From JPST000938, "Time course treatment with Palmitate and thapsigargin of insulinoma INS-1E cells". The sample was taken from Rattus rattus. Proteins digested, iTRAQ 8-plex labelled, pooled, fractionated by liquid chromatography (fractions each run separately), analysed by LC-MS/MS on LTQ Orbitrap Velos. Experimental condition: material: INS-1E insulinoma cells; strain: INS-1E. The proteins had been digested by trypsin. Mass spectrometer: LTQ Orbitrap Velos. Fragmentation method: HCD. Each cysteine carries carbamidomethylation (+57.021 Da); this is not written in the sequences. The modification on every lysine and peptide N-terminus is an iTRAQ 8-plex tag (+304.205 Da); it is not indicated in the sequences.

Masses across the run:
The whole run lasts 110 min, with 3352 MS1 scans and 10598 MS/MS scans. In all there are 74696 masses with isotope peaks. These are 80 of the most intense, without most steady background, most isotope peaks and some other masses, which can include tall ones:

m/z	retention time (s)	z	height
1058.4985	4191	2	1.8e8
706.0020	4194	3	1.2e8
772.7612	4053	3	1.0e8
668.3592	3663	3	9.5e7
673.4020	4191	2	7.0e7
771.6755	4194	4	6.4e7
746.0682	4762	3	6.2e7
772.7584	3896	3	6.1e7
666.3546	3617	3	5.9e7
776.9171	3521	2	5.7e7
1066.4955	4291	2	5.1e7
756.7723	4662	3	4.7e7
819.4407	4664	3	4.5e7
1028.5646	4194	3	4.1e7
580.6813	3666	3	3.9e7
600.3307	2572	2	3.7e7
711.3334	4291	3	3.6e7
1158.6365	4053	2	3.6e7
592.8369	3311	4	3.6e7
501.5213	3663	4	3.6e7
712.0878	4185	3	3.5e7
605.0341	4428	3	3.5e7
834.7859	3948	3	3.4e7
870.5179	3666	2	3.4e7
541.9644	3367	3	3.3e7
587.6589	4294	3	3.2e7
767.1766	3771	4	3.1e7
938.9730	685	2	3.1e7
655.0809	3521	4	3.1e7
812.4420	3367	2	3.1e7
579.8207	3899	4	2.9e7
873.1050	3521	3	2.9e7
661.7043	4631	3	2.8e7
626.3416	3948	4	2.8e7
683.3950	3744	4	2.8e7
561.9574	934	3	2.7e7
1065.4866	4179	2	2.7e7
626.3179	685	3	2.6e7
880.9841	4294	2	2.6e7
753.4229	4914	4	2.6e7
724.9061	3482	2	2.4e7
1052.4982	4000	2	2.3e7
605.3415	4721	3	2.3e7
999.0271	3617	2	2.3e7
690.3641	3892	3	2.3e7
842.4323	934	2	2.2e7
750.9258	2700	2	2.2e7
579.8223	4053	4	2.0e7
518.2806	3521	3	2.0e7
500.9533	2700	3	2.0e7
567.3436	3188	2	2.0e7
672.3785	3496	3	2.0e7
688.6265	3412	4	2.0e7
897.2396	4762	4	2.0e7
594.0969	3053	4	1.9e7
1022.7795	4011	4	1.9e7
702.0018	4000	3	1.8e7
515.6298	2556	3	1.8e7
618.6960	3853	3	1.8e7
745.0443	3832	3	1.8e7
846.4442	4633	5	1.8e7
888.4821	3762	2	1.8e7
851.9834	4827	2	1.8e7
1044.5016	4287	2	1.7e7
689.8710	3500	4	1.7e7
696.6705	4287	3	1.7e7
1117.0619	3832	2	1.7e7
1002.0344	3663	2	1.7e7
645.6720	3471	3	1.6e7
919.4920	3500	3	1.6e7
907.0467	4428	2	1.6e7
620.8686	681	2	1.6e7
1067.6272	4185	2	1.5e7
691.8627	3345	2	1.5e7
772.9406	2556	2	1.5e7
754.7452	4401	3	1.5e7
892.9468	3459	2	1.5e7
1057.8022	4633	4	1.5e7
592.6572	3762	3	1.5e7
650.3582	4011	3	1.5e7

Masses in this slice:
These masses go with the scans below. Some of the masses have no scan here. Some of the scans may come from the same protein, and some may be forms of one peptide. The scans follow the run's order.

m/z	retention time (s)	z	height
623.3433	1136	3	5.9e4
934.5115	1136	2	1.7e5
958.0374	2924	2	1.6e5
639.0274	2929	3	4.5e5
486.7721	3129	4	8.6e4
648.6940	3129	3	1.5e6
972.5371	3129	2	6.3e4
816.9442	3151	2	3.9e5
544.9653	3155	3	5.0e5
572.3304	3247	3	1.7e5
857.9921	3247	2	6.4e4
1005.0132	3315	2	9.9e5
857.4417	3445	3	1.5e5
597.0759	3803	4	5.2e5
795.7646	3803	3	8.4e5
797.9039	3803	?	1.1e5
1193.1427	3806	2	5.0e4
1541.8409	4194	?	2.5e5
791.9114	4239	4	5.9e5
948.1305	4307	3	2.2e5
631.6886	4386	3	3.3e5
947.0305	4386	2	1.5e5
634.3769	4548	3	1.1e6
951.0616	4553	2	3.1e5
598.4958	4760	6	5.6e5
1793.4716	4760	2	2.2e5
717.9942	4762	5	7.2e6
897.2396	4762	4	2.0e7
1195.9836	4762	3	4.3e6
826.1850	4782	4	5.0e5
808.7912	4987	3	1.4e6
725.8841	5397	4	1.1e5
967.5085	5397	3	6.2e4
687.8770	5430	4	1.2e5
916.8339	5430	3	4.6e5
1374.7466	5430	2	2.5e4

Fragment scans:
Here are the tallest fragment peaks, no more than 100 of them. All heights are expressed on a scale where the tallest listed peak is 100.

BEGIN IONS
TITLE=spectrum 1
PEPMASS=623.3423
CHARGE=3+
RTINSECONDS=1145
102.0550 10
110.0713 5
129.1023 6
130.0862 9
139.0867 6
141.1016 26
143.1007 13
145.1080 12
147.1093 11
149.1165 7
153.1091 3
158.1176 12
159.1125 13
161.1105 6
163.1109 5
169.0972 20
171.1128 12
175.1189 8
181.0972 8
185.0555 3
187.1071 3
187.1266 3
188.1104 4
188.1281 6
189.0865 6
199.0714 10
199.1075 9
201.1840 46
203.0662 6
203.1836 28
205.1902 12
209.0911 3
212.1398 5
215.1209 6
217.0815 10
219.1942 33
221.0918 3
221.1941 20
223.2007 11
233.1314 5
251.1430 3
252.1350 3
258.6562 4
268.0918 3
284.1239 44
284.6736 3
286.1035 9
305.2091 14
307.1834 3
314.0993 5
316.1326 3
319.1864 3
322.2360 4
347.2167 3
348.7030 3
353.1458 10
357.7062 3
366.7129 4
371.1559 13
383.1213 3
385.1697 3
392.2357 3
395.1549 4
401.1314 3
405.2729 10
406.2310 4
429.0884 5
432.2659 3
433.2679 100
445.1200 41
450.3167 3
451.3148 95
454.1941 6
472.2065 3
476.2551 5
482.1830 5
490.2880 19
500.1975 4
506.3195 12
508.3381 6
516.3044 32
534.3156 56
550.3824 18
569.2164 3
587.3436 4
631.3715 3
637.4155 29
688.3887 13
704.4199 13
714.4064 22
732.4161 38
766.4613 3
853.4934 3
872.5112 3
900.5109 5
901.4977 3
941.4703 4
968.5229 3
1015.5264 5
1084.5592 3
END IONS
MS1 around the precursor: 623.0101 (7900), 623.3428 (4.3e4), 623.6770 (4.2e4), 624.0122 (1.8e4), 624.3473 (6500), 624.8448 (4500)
Ions assigned: 433.2679 b1, 451.3148 y1, 534.3156 b2, 284.1239 internal PAD, 732.4161 b4, 516.3044 b2-H2O, 637.4155 y3, 714.4064 b4-H2O, 550.3824 y2, 305.2091 intact tag, 371.1559 internal PADS, 704.4199 a4, 506.3195 a2, 102.0550 imm. E, 405.2729 a1, 476.2551 y6-NH3(2+), 1015.5264 b7, 900.5109 b6, 500.1975 internal PADSE, 853.4934 y5, 766.4613 y4, 968.5229 y6, 385.1697 internal TPAD, 1084.5592 b8-H2O, 631.3715 b3, 872.5112 a6
Best match: QTPTPADSESVK - 99%

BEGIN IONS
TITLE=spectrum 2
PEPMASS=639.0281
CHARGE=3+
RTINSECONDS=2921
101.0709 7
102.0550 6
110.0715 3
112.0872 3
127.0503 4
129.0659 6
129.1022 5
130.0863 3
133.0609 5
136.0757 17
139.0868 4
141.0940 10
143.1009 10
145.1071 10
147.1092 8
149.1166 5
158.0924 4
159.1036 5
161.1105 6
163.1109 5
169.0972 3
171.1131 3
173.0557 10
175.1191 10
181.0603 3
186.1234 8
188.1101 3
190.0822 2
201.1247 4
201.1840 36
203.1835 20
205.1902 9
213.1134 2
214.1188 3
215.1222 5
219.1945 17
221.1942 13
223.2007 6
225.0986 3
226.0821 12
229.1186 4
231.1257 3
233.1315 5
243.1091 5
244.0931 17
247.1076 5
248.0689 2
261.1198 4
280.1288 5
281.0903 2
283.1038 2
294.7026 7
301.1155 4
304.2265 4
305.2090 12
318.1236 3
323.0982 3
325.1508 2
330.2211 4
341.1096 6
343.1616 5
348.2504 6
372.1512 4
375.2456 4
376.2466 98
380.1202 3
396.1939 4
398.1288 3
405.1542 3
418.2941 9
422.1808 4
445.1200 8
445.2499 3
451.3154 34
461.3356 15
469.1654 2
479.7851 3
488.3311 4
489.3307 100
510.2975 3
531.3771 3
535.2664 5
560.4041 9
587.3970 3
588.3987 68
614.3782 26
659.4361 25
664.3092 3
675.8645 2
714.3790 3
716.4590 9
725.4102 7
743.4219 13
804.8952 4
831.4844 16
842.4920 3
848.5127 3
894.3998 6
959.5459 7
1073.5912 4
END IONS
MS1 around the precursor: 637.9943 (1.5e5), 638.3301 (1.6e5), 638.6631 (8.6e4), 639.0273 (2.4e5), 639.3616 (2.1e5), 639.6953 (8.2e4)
Ions assigned: 489.3307 b2, 376.2466 b1, 588.3987 b3, 451.3154 y1, 614.3782 y2, 659.4361 b4, 244.0931 internal DQ, 136.0757 imm. Y, 831.4844 b6, 461.3356 a2, 743.4219 y3, 305.2090 intact tag, 173.0557 internal GD, 716.4590 b5, 560.4041 a3, 186.1234 internal NV-CO, 101.0709 imm. Q, 725.4102 y3-H2O, 959.5459 b7, 102.0550 imm. E, 348.2504 a1, 129.0659 internal AG, 243.1091 internal QN, 343.1616 internal NVE, 1073.5912 b8, 229.1186 internal VE, 372.1512 internal AGDQ, 201.1247 internal VE-CO, 301.1155 internal GDQ, 214.1188 internal NV, 171.1131 internal VA, 842.4920 y4, 325.1508 internal NVE-H2O
Best match: AIVAGDQNVEYK - 99%

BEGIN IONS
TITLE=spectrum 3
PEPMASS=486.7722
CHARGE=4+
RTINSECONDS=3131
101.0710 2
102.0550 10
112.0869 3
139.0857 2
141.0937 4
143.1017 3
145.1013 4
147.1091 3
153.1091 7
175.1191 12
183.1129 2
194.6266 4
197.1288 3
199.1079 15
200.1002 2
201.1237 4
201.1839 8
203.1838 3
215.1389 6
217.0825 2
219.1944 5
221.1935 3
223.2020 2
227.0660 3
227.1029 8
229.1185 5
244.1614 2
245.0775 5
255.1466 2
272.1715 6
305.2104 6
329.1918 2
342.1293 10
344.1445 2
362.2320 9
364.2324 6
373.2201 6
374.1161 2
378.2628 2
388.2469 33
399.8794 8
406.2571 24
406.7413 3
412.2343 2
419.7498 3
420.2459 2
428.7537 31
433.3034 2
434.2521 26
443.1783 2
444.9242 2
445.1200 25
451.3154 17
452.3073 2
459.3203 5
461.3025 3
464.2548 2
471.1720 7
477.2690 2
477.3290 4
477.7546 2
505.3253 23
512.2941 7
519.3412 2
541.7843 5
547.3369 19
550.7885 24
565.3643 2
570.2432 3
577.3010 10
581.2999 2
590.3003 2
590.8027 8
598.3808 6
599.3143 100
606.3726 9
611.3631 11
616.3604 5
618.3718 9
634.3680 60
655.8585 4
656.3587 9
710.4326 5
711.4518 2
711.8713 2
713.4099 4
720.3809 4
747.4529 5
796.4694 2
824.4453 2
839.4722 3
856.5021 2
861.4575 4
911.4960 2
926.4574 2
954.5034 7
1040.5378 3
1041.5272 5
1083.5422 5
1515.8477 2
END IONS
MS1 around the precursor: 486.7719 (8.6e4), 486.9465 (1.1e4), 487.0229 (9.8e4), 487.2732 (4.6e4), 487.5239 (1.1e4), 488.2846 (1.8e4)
Ions assigned: 599.3143 y10(2+), 634.3680 b3, 428.7537 y7(2+), 406.2571 b1, 550.7885 y9(2+), 505.3253 b2, 199.1079 internal TP, 175.1191 y1, 611.3631 y5-NH3, 102.0550 imm. E, 342.1293 internal PED, 606.3726 a3, 227.1029 internal PE, 590.8027 y10-NH3(2+), 399.8794 y10(3+), 954.5034 y8-NH3, 512.2941 y4-NH3, 471.1720 internal PEDE, 364.2324 y6(2+), 272.1715 y2, 305.2104 intact tag, 373.2201 y3, 245.0775 internal ED, 1083.5422 y9-NH3, 747.4529 b4, 616.3604 b3-H2O, 710.4326 y6-NH3, 229.1185 internal VE, 541.7843 y9-H2O(2+), 477.3290 a2, 720.3809 y12(2+), 201.1237 internal VE-CO, 655.8585 y11(2+), 227.0660 internal ED-H2O, 570.2432 internal PEDEV, 839.4722 y7-NH3, 419.7498 y7-H2O(2+), 112.0869 imm. R-NH3, 420.2459 y7-NH3(2+), 255.1466 y2-NH3, 477.7546 y8-NH3(2+), 217.0825 internal ED-CO, 344.1445 internal DEV, 378.2628 a1, 711.8713 y12-NH3(2+), 374.1161 internal EDE, 856.5021 y7
Best match: TVEIPEDEVVRTPR - 99%

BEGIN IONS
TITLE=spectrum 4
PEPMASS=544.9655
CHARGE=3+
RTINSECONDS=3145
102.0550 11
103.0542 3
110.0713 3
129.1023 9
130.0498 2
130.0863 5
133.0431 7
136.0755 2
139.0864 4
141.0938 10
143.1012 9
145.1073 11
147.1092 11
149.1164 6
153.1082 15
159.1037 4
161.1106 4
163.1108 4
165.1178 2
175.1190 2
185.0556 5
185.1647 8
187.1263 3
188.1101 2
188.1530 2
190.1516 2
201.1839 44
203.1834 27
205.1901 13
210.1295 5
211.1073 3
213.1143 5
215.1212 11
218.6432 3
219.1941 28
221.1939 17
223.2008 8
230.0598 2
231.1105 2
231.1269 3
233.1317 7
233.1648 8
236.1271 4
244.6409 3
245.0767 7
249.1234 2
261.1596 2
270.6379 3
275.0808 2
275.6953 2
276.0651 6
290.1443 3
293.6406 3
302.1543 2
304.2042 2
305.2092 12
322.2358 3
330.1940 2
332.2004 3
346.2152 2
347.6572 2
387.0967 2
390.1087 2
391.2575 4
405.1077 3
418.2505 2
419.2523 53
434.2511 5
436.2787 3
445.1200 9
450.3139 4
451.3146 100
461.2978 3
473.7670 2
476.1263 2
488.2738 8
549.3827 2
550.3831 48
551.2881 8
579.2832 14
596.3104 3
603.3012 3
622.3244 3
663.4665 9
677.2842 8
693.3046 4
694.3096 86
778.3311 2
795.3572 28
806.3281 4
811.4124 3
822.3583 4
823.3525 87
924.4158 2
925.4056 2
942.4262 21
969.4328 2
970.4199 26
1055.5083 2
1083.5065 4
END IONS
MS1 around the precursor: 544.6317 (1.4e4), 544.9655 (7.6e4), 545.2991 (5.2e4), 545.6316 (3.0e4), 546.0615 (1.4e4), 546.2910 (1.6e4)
Ions assigned: 451.3146 y1, 823.3525 b4, 694.3096 b3, 419.2523 b1, 550.3831 y2, 795.3572 a4, 970.4199 b5, 942.4262 a5, 579.2832 b2, 305.2092 intact tag, 102.0550 imm. E, 663.4665 y3, 551.2881 a2, 677.2842 b3-NH3, 233.1648 internal FL-CO, 245.0767 internal DE, 133.0431 imm. C(cam), 276.0651 internal CD, 806.3281 b4-NH3, 1083.5065 b6, 391.2575 a1, 405.1077 internal CDE, 261.1596 internal FL, 387.0967 internal CDE-H2O, 275.6953 y2(2+), 1055.5083 a6
Best match: NCDEFLVK - 99%

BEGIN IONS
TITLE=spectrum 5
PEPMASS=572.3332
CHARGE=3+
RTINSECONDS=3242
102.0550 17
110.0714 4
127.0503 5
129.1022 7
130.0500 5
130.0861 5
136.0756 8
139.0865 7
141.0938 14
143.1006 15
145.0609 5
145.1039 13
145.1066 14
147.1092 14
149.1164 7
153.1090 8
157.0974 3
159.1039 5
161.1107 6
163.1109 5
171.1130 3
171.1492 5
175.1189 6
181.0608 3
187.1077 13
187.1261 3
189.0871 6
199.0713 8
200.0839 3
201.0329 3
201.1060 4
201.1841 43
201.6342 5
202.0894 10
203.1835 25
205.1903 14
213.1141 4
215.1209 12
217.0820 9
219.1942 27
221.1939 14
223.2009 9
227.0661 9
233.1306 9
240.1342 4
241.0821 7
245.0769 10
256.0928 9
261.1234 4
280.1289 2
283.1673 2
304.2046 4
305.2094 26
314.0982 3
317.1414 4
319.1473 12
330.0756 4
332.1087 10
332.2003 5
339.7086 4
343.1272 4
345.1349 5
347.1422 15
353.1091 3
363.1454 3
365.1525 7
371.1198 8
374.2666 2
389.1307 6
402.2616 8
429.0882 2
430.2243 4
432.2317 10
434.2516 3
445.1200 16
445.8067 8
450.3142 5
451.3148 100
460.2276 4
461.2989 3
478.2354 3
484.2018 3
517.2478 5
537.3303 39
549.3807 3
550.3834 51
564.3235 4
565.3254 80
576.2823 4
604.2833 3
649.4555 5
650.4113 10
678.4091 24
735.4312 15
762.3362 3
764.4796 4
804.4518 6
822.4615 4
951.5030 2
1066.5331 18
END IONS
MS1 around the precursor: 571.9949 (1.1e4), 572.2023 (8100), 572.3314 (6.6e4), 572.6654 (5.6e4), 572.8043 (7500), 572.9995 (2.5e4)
Ions assigned: 451.3148 y1, 565.3254 b2, 550.3834 y2, 537.3303 a2, 305.2094 intact tag, 678.4091 b3, 1066.5331 b7, 102.0550 imm. E, 735.4312 b4, 332.1087 internal SED, 650.4113 a3, 136.0756 imm. Y, 402.2616 b1, 389.1307 internal GSED, 804.4518 b5-H2O, 649.4555 y3, 822.4615 b5, 764.4796 y4, 314.0982 internal SED-H2O, 374.2666 a1, 951.5030 b6
Best match: PYLGSEDVVK - 99%

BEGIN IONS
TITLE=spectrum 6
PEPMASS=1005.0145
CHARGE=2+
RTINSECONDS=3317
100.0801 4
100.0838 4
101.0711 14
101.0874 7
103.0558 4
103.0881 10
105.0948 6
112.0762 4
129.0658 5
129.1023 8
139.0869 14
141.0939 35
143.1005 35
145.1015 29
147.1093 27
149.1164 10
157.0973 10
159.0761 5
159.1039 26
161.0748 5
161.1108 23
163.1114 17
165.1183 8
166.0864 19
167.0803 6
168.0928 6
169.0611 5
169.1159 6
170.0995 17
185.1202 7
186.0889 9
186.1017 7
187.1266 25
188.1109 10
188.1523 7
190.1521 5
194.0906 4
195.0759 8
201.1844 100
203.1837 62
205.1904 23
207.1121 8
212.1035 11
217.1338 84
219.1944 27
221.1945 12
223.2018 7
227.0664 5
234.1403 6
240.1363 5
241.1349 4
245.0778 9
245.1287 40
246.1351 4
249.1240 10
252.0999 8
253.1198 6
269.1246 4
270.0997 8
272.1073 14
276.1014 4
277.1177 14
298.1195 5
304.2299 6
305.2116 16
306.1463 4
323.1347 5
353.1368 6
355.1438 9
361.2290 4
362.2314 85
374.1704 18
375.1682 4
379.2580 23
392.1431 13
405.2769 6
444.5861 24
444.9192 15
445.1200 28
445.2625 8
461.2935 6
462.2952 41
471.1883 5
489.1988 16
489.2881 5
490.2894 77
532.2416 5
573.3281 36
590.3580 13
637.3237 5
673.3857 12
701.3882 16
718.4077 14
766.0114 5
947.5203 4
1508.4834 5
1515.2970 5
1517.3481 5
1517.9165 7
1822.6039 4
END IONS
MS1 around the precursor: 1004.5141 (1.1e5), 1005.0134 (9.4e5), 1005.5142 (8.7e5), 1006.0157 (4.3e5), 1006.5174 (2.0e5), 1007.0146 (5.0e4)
Ions assigned: nothing assigned
Best match: none found

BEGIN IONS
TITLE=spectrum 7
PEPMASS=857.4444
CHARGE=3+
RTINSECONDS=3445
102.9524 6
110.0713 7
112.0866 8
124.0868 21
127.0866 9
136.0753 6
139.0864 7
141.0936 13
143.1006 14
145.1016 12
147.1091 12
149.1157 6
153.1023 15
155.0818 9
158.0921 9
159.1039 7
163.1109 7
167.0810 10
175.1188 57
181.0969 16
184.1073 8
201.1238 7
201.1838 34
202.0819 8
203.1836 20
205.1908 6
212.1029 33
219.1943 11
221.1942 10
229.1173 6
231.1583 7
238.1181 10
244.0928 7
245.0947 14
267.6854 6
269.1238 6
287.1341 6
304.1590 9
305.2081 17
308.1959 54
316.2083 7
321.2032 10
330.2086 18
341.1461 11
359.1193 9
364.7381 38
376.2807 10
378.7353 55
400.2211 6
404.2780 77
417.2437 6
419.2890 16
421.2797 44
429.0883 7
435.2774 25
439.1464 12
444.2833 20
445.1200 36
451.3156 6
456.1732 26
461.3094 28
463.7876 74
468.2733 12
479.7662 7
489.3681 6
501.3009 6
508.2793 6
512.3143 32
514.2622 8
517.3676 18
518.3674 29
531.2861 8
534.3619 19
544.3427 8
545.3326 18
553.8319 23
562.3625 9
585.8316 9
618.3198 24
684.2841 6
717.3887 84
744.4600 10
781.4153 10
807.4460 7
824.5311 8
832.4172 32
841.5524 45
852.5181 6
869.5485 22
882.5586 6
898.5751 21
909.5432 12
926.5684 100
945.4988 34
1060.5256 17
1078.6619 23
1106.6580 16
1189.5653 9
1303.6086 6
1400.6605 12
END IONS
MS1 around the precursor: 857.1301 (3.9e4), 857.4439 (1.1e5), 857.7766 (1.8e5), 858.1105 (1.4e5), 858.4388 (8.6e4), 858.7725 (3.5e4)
Ions assigned: 926.5684 b6, 717.3887 y6, 463.7876 b6(2+), 175.1188 y1, 378.7353 b4(2+), 308.1959 internal PPL, 841.5524 a5, 945.4988 y8, 212.1029 internal PN, 512.3143 b7(2+), 832.4172 y7, 461.3094 b1, 456.1732 internal PNED, 435.2774 b5(2+), 618.3198 y5, 869.5485 b5, 898.5751 a6, 534.3619 a2, 545.3326 b2-NH3, 330.2086 b3(2+), 305.2081 intact tag, 1060.5256 y9, 1106.6580 b8-CH4SO, 245.0947 internal PM(ox), 909.5432 b6-NH3, 1400.6605 y12, 341.1461 internal PNE, 321.2032 b3-H2O(2+), 127.0866 internal GP-CO, 562.3625 b2, 1189.5653 y10, 158.0921 y1-NH3, 155.0818 internal GP, 304.1590 y2, 585.8316 b8(2+), 359.1193 internal NED, 514.2622 y4-NH3, 184.1073 internal PN-CO, 202.0819 internal SN, 112.0866 imm. R-NH3, 531.2861 y4, 231.1583 b1(2+), 244.0928 internal NE, 201.1238 internal DI-CO, 852.5181 b5-NH3, 287.1341 y2-NH3, 417.2437 y3, 400.2211 y3-NH3, 1303.6086 y11, 684.2841 internal PNEDID, 229.1173 internal DI
Best match: RTPPLGPM(ox)PNEDIDVSNLER - 99%

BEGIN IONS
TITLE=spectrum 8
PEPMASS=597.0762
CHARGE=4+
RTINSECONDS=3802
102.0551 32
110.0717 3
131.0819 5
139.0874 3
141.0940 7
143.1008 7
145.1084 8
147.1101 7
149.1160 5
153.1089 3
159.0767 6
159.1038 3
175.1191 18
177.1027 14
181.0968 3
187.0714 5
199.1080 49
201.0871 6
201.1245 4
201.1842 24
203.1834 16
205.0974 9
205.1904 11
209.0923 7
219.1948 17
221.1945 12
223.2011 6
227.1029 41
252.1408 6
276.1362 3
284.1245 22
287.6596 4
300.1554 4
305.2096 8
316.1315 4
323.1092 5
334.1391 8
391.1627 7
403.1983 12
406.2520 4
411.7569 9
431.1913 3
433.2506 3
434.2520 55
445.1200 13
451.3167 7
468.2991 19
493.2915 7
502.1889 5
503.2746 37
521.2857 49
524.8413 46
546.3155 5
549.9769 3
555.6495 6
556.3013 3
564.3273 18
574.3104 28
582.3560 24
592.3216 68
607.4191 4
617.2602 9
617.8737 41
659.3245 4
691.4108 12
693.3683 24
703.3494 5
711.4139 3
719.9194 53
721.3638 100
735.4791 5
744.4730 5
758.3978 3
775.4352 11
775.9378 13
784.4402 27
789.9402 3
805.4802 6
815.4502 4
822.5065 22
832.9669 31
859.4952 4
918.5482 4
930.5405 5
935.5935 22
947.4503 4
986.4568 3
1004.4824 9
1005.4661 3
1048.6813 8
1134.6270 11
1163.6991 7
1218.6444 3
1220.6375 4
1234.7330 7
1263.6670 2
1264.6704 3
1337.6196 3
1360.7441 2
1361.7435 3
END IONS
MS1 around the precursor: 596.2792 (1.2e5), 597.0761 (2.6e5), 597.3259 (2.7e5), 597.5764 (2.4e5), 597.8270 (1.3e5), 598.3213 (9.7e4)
Ions assigned: 721.3638 b4, 592.3216 b3, 434.2520 b1, 719.9194 y10(2+), 199.1080 internal EP-CO, 521.2857 b2, 524.8413 y6(2+), 227.1029 internal EP, 617.8737 y8(2+), 503.2746 b2-H2O, 102.0551 imm. E, 832.9669 y12(2+), 574.3104 b3-H2O, 784.4402 y11(2+), 582.3560 y7(2+), 693.3683 a4, 935.5935 y5, 284.1245 internal PEG, 822.5065 y4, 468.2991 y5(2+), 564.3273 a3, 175.1191 y1, 177.1027 internal GF-CO, 775.9378 y11-NH3(2+), 691.4108 y9(2+), 775.4352 y11-H2O(2+), 1004.4824 b7, 617.2602 internal PEGFAD, 411.7569 y4(2+), 205.0974 internal GF, 1048.6813 y6, 334.1391 internal EGF, 305.2096 intact tag, 1163.6991 y7, 391.1627 internal GFAD, 493.2915 a2, 209.0923 internal EP-H2O, 1234.7330 y8, 201.0871 internal AE, 805.4802 y4-NH3, 555.6495 y12(3+), 159.0767 internal SA, 187.0714 internal EG, 735.4791 y3, 131.0819 internal SA-CO, 703.3494 b4-H2O, 201.1245 internal LS, 947.4503 b6, 406.2520 a1, 300.1554 internal ADI, 607.4191 y2, 316.1315 internal EGF-H2O, 276.1362 internal GFA, 711.4139 y10-NH3(2+), 431.1913 internal PEGF, 986.4568 b7-H2O, 1337.6196 b10
Best match: ESAEPEGFADILSQKR - 99%

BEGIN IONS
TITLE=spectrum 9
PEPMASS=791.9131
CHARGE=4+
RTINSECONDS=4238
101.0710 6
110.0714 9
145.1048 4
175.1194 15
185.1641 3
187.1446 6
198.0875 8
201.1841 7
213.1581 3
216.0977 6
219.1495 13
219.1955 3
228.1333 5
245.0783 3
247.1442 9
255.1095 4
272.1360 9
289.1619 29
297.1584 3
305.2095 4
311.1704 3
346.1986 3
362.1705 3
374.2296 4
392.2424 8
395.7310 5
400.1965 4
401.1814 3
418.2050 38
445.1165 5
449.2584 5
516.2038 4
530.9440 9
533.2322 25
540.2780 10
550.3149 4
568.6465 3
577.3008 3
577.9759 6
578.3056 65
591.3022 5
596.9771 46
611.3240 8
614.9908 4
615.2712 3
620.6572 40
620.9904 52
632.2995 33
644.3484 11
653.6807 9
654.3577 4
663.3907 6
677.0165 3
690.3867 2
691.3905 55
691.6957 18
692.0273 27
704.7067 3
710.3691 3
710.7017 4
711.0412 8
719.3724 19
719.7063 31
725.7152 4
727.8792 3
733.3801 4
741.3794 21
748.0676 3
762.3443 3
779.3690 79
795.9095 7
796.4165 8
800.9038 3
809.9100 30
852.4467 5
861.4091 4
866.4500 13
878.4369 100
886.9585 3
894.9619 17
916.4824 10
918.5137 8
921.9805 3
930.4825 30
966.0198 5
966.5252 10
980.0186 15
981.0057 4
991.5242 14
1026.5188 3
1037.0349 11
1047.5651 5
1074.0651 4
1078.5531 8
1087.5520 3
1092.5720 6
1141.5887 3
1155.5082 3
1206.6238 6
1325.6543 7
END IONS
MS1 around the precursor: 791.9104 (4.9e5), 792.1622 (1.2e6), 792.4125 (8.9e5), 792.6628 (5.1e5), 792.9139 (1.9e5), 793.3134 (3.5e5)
Ions assigned: 878.4369 y7, 779.3690 y6, 578.3056 b3, 691.3905 b4, 620.9904 b14(3+) 13C, 596.9771 b13(3+), 620.6572 b14(3+), 418.2050 y3, 632.2995 y5, 809.9100 b11(2+), 930.4825 b14(2+), 289.1619 y2, 692.0273 b16(3+) 13C, 533.2322 y4, 741.3794 b10(2+), 691.6957 b16(3+), 894.9619 b13(2+), 175.1194 y1, 980.0186 b15(2+), 991.5242 y8, 866.4500 b12(2+), 219.1495 internal VF-CO, 1037.0349 b16(2+), 916.4824 b22(3+), 540.2780 b11(3+), 110.0714 imm. H, 653.6807 b15(3+), 247.1442 internal VF, 272.1360 y2-NH3, 392.2424 b1, 918.5137 b6, 198.0875 internal NT-H2O, 1078.5531 b17-H2O(2+), 1325.6543 b9, 577.9759 b12(3+), 1092.5720 y9, 101.0710 imm. Q, 1206.6238 y10, 216.0977 internal NT, 663.3907 a4, 1047.5651 b7, 228.1333 internal VQ, 861.4091 y7-NH3, 400.1965 y3-H2O, 516.2038 y4-NH3, 305.2095 intact tag, 550.3149 a3, 921.9805 b14-NH3(2+), 245.0783 internal DE, 362.1705 internal FVD, 213.1581 internal IV, 185.1641 internal IV-CO, 800.9038 b11-H2O(2+), 615.2712 y5-NH3, 1087.5520 b17(2+), 762.3443 y6-NH3, 401.1814 y3-NH3
Best match: SGEIVQEYDRHLGAVNTIVFVDENR - 99%

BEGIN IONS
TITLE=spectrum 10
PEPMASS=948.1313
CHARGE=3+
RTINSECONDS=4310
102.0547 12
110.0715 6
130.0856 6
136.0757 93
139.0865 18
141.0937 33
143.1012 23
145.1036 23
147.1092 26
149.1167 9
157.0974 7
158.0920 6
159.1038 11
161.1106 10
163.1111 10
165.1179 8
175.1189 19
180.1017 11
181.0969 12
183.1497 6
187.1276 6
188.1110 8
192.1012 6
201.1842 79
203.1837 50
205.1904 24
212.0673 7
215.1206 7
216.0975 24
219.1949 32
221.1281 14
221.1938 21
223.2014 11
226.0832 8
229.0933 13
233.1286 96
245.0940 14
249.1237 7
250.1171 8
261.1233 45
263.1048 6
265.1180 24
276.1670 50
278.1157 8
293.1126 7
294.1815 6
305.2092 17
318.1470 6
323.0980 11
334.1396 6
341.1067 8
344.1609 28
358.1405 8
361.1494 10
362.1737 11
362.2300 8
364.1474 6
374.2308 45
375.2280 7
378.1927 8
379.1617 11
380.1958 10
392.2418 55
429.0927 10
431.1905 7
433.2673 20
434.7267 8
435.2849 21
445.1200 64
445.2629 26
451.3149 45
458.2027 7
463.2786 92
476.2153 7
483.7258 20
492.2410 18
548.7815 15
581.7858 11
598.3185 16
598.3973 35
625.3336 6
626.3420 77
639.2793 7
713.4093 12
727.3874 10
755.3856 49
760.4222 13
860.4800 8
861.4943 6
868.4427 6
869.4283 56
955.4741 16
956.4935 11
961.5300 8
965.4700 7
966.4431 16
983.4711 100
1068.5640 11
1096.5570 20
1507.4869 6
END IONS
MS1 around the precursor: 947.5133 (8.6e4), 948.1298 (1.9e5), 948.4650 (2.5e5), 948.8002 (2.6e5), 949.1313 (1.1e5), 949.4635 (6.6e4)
Ions assigned: 983.4711 b6, 136.0757 imm. Y, 463.2786 b2, 626.3420 b3, 869.4283 b5, 392.2418 b1, 755.3856 b4, 451.3149 y1, 344.1609 internal PYT-H2O, 445.2629 b2-H2O, 435.2849 a2, 1096.5570 b7, 305.2092 intact tag, 966.4431 b6-NH3, 955.4741 a6, 102.0547 imm. E, 713.4093 y3, 1068.5640 a7, 956.4935 a6 13C, 379.1617 internal YTN, 362.1737 internal PYT, 361.1494 internal YTN-H2O, 727.3874 a4, 860.4800 y4, 358.1405 internal ENN, 961.5300 y5, 639.2793 internal PYTNY, 476.2153 internal PYTN, 965.4700 b6-H2O, 364.1474 internal AYE, 861.4943 y4 13C
Best match: SAYENNLM(ox)PYTNYTFDFK - 99%

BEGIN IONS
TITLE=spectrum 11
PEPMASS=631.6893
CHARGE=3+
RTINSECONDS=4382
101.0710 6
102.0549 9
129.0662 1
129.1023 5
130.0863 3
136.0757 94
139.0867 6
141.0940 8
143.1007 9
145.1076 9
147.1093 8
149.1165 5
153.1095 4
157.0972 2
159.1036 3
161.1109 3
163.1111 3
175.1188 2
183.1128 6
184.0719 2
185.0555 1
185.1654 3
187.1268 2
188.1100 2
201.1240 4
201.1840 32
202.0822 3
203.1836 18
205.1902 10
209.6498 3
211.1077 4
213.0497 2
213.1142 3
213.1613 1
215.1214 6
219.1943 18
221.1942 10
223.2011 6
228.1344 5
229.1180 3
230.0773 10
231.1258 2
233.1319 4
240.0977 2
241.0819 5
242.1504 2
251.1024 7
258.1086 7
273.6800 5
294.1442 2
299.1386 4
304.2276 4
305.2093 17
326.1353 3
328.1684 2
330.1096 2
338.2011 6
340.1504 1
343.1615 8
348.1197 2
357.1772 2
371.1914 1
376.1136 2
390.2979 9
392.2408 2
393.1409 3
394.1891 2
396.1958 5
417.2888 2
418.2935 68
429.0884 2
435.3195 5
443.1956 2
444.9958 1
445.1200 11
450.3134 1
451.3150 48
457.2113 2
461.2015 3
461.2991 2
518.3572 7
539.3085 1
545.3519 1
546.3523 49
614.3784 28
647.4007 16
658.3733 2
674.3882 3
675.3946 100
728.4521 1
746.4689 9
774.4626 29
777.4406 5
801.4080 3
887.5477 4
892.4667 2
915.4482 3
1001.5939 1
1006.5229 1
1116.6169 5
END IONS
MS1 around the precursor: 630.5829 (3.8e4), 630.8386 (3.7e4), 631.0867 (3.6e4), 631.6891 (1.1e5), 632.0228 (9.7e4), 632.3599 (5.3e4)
Ions assigned: 675.3946 b3, 136.0757 imm. Y, 418.2935 b1, 546.3523 b2, 451.3150 y1, 774.4626 b4, 614.3784 y2, 305.2093 intact tag, 647.4007 a3, 230.0773 internal ND, 390.2979 a1, 746.4689 a4, 102.0549 imm. E, 343.1615 internal LND, 518.3572 a2, 258.1086 internal QE, 101.0710 imm. Q, 777.4406 y3, 228.1344 internal LN, 1116.6169 b7, 211.1077 internal EV-H2O, 887.5477 b5, 201.1240 internal EV-CO, 393.1409 internal NDY, 229.1180 internal EV, 202.0822 internal ND-CO, 185.1654 internal VL-CO, 658.3733 b3-NH3, 240.0977 internal QE-H2O, 357.1772 internal QEV, 892.4667 y4, 1001.5939 b6, 213.1613 internal VL
Best match: LQEVLNDYYK - 99%

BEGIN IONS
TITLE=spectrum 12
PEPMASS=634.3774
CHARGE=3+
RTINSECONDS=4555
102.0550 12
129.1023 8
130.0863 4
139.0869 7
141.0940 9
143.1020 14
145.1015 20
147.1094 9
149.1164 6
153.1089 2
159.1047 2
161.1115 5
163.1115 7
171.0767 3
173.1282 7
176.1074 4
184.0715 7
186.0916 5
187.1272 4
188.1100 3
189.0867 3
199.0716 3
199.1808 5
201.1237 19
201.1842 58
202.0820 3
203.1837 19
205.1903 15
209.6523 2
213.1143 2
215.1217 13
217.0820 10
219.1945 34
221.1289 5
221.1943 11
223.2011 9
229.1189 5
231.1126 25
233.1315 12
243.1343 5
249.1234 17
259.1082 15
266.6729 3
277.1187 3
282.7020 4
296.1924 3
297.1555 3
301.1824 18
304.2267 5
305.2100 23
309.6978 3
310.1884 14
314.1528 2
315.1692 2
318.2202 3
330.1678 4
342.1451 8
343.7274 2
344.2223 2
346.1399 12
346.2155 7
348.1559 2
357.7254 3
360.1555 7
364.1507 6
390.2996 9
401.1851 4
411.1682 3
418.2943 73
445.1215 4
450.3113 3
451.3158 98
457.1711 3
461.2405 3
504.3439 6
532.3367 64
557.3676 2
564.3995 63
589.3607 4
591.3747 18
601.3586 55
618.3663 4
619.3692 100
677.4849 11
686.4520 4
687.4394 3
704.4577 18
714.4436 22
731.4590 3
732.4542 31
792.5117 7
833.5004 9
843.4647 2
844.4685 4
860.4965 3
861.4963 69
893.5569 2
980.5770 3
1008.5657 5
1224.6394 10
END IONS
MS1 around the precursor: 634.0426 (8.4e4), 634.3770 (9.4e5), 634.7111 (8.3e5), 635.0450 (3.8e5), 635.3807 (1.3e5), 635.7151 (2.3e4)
Ions assigned: 619.3692 b3, 451.3158 y1, 418.2943 b1, 861.4963 b5, 532.3367 b2, 564.3995 y2, 601.3586 b3-H2O, 732.4542 b4, 231.1126 internal FT-H2O, 305.2100 intact tag, 714.4436 b4-H2O, 201.1237 internal SI, 591.3747 a3, 704.4577 a4, 249.1234 internal FT, 259.1082 internal EF-H2O, 102.0550 imm. E, 346.1399 internal FTD-H2O, 677.4849 y3, 1224.6394 b8, 217.0820 internal TD, 833.5004 a5, 390.2996 a1, 173.1282 internal SI-CO, 792.5117 y4, 184.0715 internal NS-H2O, 504.3439 a2, 364.1507 internal FTD, 1008.5657 b6, 221.1289 internal FT-CO, 229.1189 internal DI, 243.1343 internal IE, 330.1678 internal SIE, 844.4685 b5-NH3, 282.7020 y2(2+), 277.1187 internal EF, 980.5770 a6, 202.0820 internal NS, 297.1555 internal NSI-H2O, 199.0716 internal TD-H2O, 189.0867 internal TD-CO, 893.5569 y5, 315.1692 internal NSI
Best match: LNSIEFTDIIK - 99%

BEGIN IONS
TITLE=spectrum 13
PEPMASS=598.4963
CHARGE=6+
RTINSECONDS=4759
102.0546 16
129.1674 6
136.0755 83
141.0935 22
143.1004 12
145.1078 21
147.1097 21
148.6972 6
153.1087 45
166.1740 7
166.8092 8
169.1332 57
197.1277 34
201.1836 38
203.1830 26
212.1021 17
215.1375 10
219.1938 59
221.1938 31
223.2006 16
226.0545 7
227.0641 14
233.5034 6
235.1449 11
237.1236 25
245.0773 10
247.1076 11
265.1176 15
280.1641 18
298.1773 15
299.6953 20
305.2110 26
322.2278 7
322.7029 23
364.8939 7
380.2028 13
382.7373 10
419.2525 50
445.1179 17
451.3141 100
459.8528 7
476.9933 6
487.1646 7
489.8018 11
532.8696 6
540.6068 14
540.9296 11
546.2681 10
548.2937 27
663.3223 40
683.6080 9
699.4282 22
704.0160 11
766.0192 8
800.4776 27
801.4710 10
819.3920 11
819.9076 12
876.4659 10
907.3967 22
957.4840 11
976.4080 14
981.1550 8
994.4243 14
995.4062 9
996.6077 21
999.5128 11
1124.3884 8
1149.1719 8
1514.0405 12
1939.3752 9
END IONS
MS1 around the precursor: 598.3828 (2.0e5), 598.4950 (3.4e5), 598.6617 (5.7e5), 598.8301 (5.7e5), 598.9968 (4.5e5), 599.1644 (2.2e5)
Ions assigned: 451.3141 y1, 136.0755 imm. Y, 419.2525 b1, 663.3223 b3, 800.4776 y4, 548.2937 b2, 305.2110 intact tag, 907.3967 b5, 699.4282 y3, 996.6077 y6, 299.6953 y2(2+), 280.1641 internal PVT-H2O, 102.0546 imm. E, 298.1773 internal PVT, 976.4080 b6-H2O, 994.4243 b6, 957.4840 b11(2+), 489.8018 y6-H2O(2+), 801.4710 y4 13C
Best match: NEDEDSPNKLYTLVTYVPVTTFK - 99%

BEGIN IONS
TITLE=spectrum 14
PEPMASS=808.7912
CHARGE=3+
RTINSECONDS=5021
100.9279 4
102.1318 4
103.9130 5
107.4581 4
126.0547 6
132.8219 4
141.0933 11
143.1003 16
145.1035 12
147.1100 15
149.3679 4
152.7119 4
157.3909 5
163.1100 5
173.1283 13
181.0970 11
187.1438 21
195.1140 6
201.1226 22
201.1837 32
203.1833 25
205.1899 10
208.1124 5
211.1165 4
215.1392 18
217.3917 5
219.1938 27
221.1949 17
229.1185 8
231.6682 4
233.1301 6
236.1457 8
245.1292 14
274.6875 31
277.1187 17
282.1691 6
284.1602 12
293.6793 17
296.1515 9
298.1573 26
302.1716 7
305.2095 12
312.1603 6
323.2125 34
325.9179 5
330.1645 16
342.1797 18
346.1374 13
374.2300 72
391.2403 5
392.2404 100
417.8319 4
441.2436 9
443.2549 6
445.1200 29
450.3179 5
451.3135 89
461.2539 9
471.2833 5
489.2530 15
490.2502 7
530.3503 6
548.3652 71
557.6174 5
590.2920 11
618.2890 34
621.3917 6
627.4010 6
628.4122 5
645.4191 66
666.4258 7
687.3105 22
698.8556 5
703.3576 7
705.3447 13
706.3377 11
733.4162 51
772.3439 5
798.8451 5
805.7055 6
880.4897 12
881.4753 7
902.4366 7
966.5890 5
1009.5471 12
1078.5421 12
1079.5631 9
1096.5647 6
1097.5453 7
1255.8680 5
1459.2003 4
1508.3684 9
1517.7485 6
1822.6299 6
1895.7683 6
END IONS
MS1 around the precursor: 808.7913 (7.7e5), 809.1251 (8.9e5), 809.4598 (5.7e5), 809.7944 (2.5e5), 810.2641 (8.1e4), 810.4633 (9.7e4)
Ions assigned: 392.2404 b1, 451.3135 y1, 548.3652 y2, 645.4191 y3, 733.4162 b4, 323.2125 y3(2+), 618.2890 internal PPFFE, 274.6875 y2(2+), 342.1797 internal PPF, 330.1645 internal ESL, 489.2530 internal PPFF, 284.1602 internal SLT-H2O, 1009.5471 b6, 1078.5421 b7-H2O, 880.4897 b5, 305.2095 intact tag, 1079.5631 b7-H2O 13C, 490.2502 internal PPFF 13C, 302.1716 internal SLT, 1096.5647 b7, 530.3503 y2-H2O, 627.4010 y3-H2O, 471.2833 b2-H2O, 628.4122 y3-H2O 13C
Best match: SPPFFESLTLDLQPPK - 99%

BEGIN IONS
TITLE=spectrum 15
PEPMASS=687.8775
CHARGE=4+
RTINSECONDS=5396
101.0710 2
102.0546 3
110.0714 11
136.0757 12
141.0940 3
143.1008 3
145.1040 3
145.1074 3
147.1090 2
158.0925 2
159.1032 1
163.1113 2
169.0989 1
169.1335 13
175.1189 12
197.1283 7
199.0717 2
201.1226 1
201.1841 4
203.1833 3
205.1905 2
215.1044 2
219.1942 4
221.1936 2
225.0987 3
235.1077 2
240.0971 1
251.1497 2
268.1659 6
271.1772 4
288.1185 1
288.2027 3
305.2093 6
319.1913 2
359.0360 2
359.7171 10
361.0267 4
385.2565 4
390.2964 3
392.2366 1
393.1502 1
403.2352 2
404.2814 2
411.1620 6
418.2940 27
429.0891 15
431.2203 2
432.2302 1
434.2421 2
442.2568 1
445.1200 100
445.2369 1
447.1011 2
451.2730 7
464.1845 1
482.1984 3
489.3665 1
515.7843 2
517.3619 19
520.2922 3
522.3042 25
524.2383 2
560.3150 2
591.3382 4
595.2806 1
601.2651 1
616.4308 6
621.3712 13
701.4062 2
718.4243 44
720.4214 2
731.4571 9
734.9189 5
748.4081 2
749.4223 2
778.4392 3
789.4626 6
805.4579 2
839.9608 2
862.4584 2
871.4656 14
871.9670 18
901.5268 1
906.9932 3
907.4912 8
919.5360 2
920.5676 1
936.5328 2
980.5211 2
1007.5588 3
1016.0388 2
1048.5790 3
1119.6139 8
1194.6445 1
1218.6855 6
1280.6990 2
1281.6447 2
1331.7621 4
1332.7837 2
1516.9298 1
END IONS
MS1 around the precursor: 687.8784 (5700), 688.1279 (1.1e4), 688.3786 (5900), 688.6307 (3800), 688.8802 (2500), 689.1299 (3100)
Ions assigned: 718.4243 y6, 418.2940 b1, 522.3042 y4, 517.3619 b2, 871.9670 b14(2+) 13C, 871.4656 b14(2+), 621.3712 y5, 169.1335 internal PV-CO, 136.0757 imm. Y, 175.1189 y1, 110.0714 imm. H, 359.7171 y6(2+), 731.4571 b4, 1119.6139 b8, 197.1283 internal PV, 451.2730 y3, 789.4626 y7, 411.1620 internal HSAD, 1218.6855 b9, 268.1659 internal APV, 305.2093 intact tag, 616.4308 b3, 734.9189 b11(2+), 271.1772 y2-NH3, 1331.7621 b10, 906.9932 b15(2+), 390.2964 a1, 778.4392 b12(2+), 102.0546 imm. E, 1048.5790 b7, 288.2027 y2, 225.0987 internal HS, 1007.5588 y9, 1332.7837 b10 13C, 215.1044 internal VD, 701.4062 y6-NH3, 936.5328 y8, 862.4584 b14-H2O(2+), 434.2421 y3-NH3, 158.0925 y1-NH3, 251.1497 internal IH, 235.1077 internal AY, 980.5211 b16(2+), 919.5360 b6, 1016.0388 b17(2+), 288.1185 internal SEA, 169.0989 internal AP, 489.3665 a2, 901.5268 b6-H2O
Best match: IVVDTSEAVIHSADAFAPVAYLR - 99%

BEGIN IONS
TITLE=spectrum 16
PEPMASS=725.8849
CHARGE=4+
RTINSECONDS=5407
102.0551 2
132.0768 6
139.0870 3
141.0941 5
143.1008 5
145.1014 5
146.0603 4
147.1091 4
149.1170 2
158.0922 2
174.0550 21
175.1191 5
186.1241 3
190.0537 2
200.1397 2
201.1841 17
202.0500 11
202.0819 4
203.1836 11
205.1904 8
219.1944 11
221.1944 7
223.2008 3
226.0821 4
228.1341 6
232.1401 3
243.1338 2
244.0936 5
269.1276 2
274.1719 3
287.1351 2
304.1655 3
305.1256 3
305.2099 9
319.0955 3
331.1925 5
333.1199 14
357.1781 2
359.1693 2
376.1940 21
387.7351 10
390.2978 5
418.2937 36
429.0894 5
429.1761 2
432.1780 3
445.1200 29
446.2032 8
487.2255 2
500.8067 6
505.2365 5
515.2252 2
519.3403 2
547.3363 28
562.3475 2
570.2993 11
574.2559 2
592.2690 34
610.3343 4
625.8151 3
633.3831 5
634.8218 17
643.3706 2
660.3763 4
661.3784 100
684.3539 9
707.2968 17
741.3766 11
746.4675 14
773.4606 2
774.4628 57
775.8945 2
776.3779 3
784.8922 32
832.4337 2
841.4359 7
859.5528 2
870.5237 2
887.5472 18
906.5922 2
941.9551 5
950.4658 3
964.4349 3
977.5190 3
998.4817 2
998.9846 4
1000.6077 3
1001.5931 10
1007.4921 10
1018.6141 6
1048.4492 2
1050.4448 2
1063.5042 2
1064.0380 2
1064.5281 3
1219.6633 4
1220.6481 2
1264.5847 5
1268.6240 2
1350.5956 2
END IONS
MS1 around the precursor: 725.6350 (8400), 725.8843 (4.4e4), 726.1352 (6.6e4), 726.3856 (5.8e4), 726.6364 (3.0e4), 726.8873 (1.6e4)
Ions assigned: 661.3784 b3, 774.4628 b4, 418.2937 b1, 592.2690 y6, 784.8922 y12(2+), 547.3363 b2, 376.1940 y4, 887.5472 b5, 707.2968 y7, 634.8218 y9(2+), 333.1199 internal NW(diox), 746.4675 a4, 741.3766 y11(2+), 570.2993 y8(2+), 1007.4921 y15(2+), 1001.5931 b6, 305.2099 intact tag, 684.3539 y10(2+), 446.2032 internal LNW(diox), 841.4359 y13(2+), 228.1341 internal NL, 175.1191 y1, 941.9551 y14-NH3(2+), 244.0936 internal EN, 390.2978 a1, 505.2365 y5, 633.3831 a3, 1219.6633 b7, 998.9846 y15-NH3(2+), 202.0819 internal SN, 226.0821 internal EN-H2O, 625.8151 y9-H2O(2+), 950.4658 y14(2+), 1064.5281 y16(2+) 13C, 232.1401 y2, 305.1256 internal NW(diox)-CO, 776.3779 y12-NH3(2+), 562.3475 internal EK, 775.8945 y12-H2O(2+), 200.1397 internal NL-CO, 574.2559 y6-H2O, 102.0551 imm. E, 870.5237 b5-NH3, 487.2255 y5-H2O, 1064.0380 y16(2+), 1268.6240 y9, 859.5528 a5, 357.1781 internal ENL, 1220.6481 b7 13C, 519.3403 a2, 998.4817 y15-H2O(2+), 359.1693 y4-NH3, 158.0922 y1-NH3, 832.4337 y13-H2O(2+), 643.3706 b3-H2O
Best match: IENLLNW(diox)LSNVEKDSEGSGR - 90%

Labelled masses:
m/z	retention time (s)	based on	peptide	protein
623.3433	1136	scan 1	QTPTPADSESVK	Dst
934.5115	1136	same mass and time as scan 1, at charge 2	QTPTPADSESVK	Dst
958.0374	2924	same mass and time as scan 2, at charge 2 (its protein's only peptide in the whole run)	AIVAGDQNVEYK	Fhl1 (rests on one peptide)
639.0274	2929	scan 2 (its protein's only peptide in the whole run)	AIVAGDQNVEYK	Fhl1 (rests on one peptide)
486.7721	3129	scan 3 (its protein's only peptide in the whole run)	TVEIPEDEVVRTPR	Mtdh (rests on one peptide)
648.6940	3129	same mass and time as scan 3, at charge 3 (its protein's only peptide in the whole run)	TVEIPEDEVVRTPR	Mtdh (rests on one peptide)
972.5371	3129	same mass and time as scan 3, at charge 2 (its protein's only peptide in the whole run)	TVEIPEDEVVRTPR	Mtdh (rests on one peptide)
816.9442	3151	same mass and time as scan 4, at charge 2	NCDEFLVK	Aco1
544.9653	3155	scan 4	NCDEFLVK	Aco1
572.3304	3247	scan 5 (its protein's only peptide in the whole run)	PYLGSEDVVK	Ap4b1 (rests on one peptide)
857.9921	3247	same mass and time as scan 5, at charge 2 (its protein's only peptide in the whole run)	PYLGSEDVVK	Ap4b1 (rests on one peptide)
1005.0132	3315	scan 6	unlabelled	-
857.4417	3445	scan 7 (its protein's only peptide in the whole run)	RTPPLGPM(ox)PNEDIDVSNLER	Mrpl38 (rests on one peptide)
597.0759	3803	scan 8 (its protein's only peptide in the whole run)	ESAEPEGFADILSQKR	Man1b1 (rests on one peptide)
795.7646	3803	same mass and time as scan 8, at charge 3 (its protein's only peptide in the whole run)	ESAEPEGFADILSQKR	Man1b1 (rests on one peptide)
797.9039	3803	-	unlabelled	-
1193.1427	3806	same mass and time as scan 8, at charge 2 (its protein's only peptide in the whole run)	ESAEPEGFADILSQKR	Man1b1 (rests on one peptide)
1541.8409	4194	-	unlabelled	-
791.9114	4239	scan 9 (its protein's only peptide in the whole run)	SGEIVQEYDRHLGAVNTIVFVDENR	Cdc40 (rests on one peptide)
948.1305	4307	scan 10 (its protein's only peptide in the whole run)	SAYENNLM(ox)PYTNYTFDFK	Cnot6l (rests on one peptide)
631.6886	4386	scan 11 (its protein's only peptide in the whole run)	LQEVLNDYYK	Ltv1 (rests on one peptide)
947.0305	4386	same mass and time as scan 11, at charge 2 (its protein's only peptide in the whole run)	LQEVLNDYYK	Ltv1 (rests on one peptide)
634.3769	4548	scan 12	LNSIEFTDIIK	Tfrc
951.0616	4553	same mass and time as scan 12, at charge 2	LNSIEFTDIIK	Tfrc
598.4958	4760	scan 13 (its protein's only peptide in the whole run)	NEDEDSPNKLYTLVTYVPVTTFK	Rpl31 (rests on one peptide)
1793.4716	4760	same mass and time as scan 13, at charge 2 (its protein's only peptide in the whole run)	NEDEDSPNKLYTLVTYVPVTTFK	Rpl31 (rests on one peptide)
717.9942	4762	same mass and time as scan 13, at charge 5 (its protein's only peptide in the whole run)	NEDEDSPNKLYTLVTYVPVTTFK	Rpl31 (rests on one peptide)
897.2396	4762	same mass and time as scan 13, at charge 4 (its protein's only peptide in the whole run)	NEDEDSPNKLYTLVTYVPVTTFK	Rpl31 (rests on one peptide)
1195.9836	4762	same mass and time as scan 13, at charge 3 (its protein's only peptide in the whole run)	NEDEDSPNKLYTLVTYVPVTTFK	Rpl31 (rests on one peptide)
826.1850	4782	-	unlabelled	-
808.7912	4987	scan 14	SPPFFESLTLDLQPPK	Aco1
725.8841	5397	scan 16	IENLLNW(diox)LSNVEKDSEGSGR	Dst
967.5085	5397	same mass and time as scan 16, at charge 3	IENLLNW(diox)LSNVEKDSEGSGR	Dst
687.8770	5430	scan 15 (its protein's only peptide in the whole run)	IVVDTSEAVIHSADAFAPVAYLR	Dph6 (rests on one peptide)
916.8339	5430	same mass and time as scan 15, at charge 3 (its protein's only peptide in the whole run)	IVVDTSEAVIHSADAFAPVAYLR	Dph6 (rests on one peptide)
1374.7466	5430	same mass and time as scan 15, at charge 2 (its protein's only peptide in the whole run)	IVVDTSEAVIHSADAFAPVAYLR	Dph6 (rests on one peptide)

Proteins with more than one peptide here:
- Scans 1 and 16: 2 peptides of Dystonin (Dst, A0A8I5ZQD4, Rattus norvegicus). These scans cover residues 3867-3886 and 4634-4645 of its 7701 residues.
- Scans 4 and 14: 2 peptides of Cytoplasmic aconitate hydratase (Aco1, Q63270, Rattus norvegicus). These scans cover residues 49-56 and 645-660 of its 889 residues.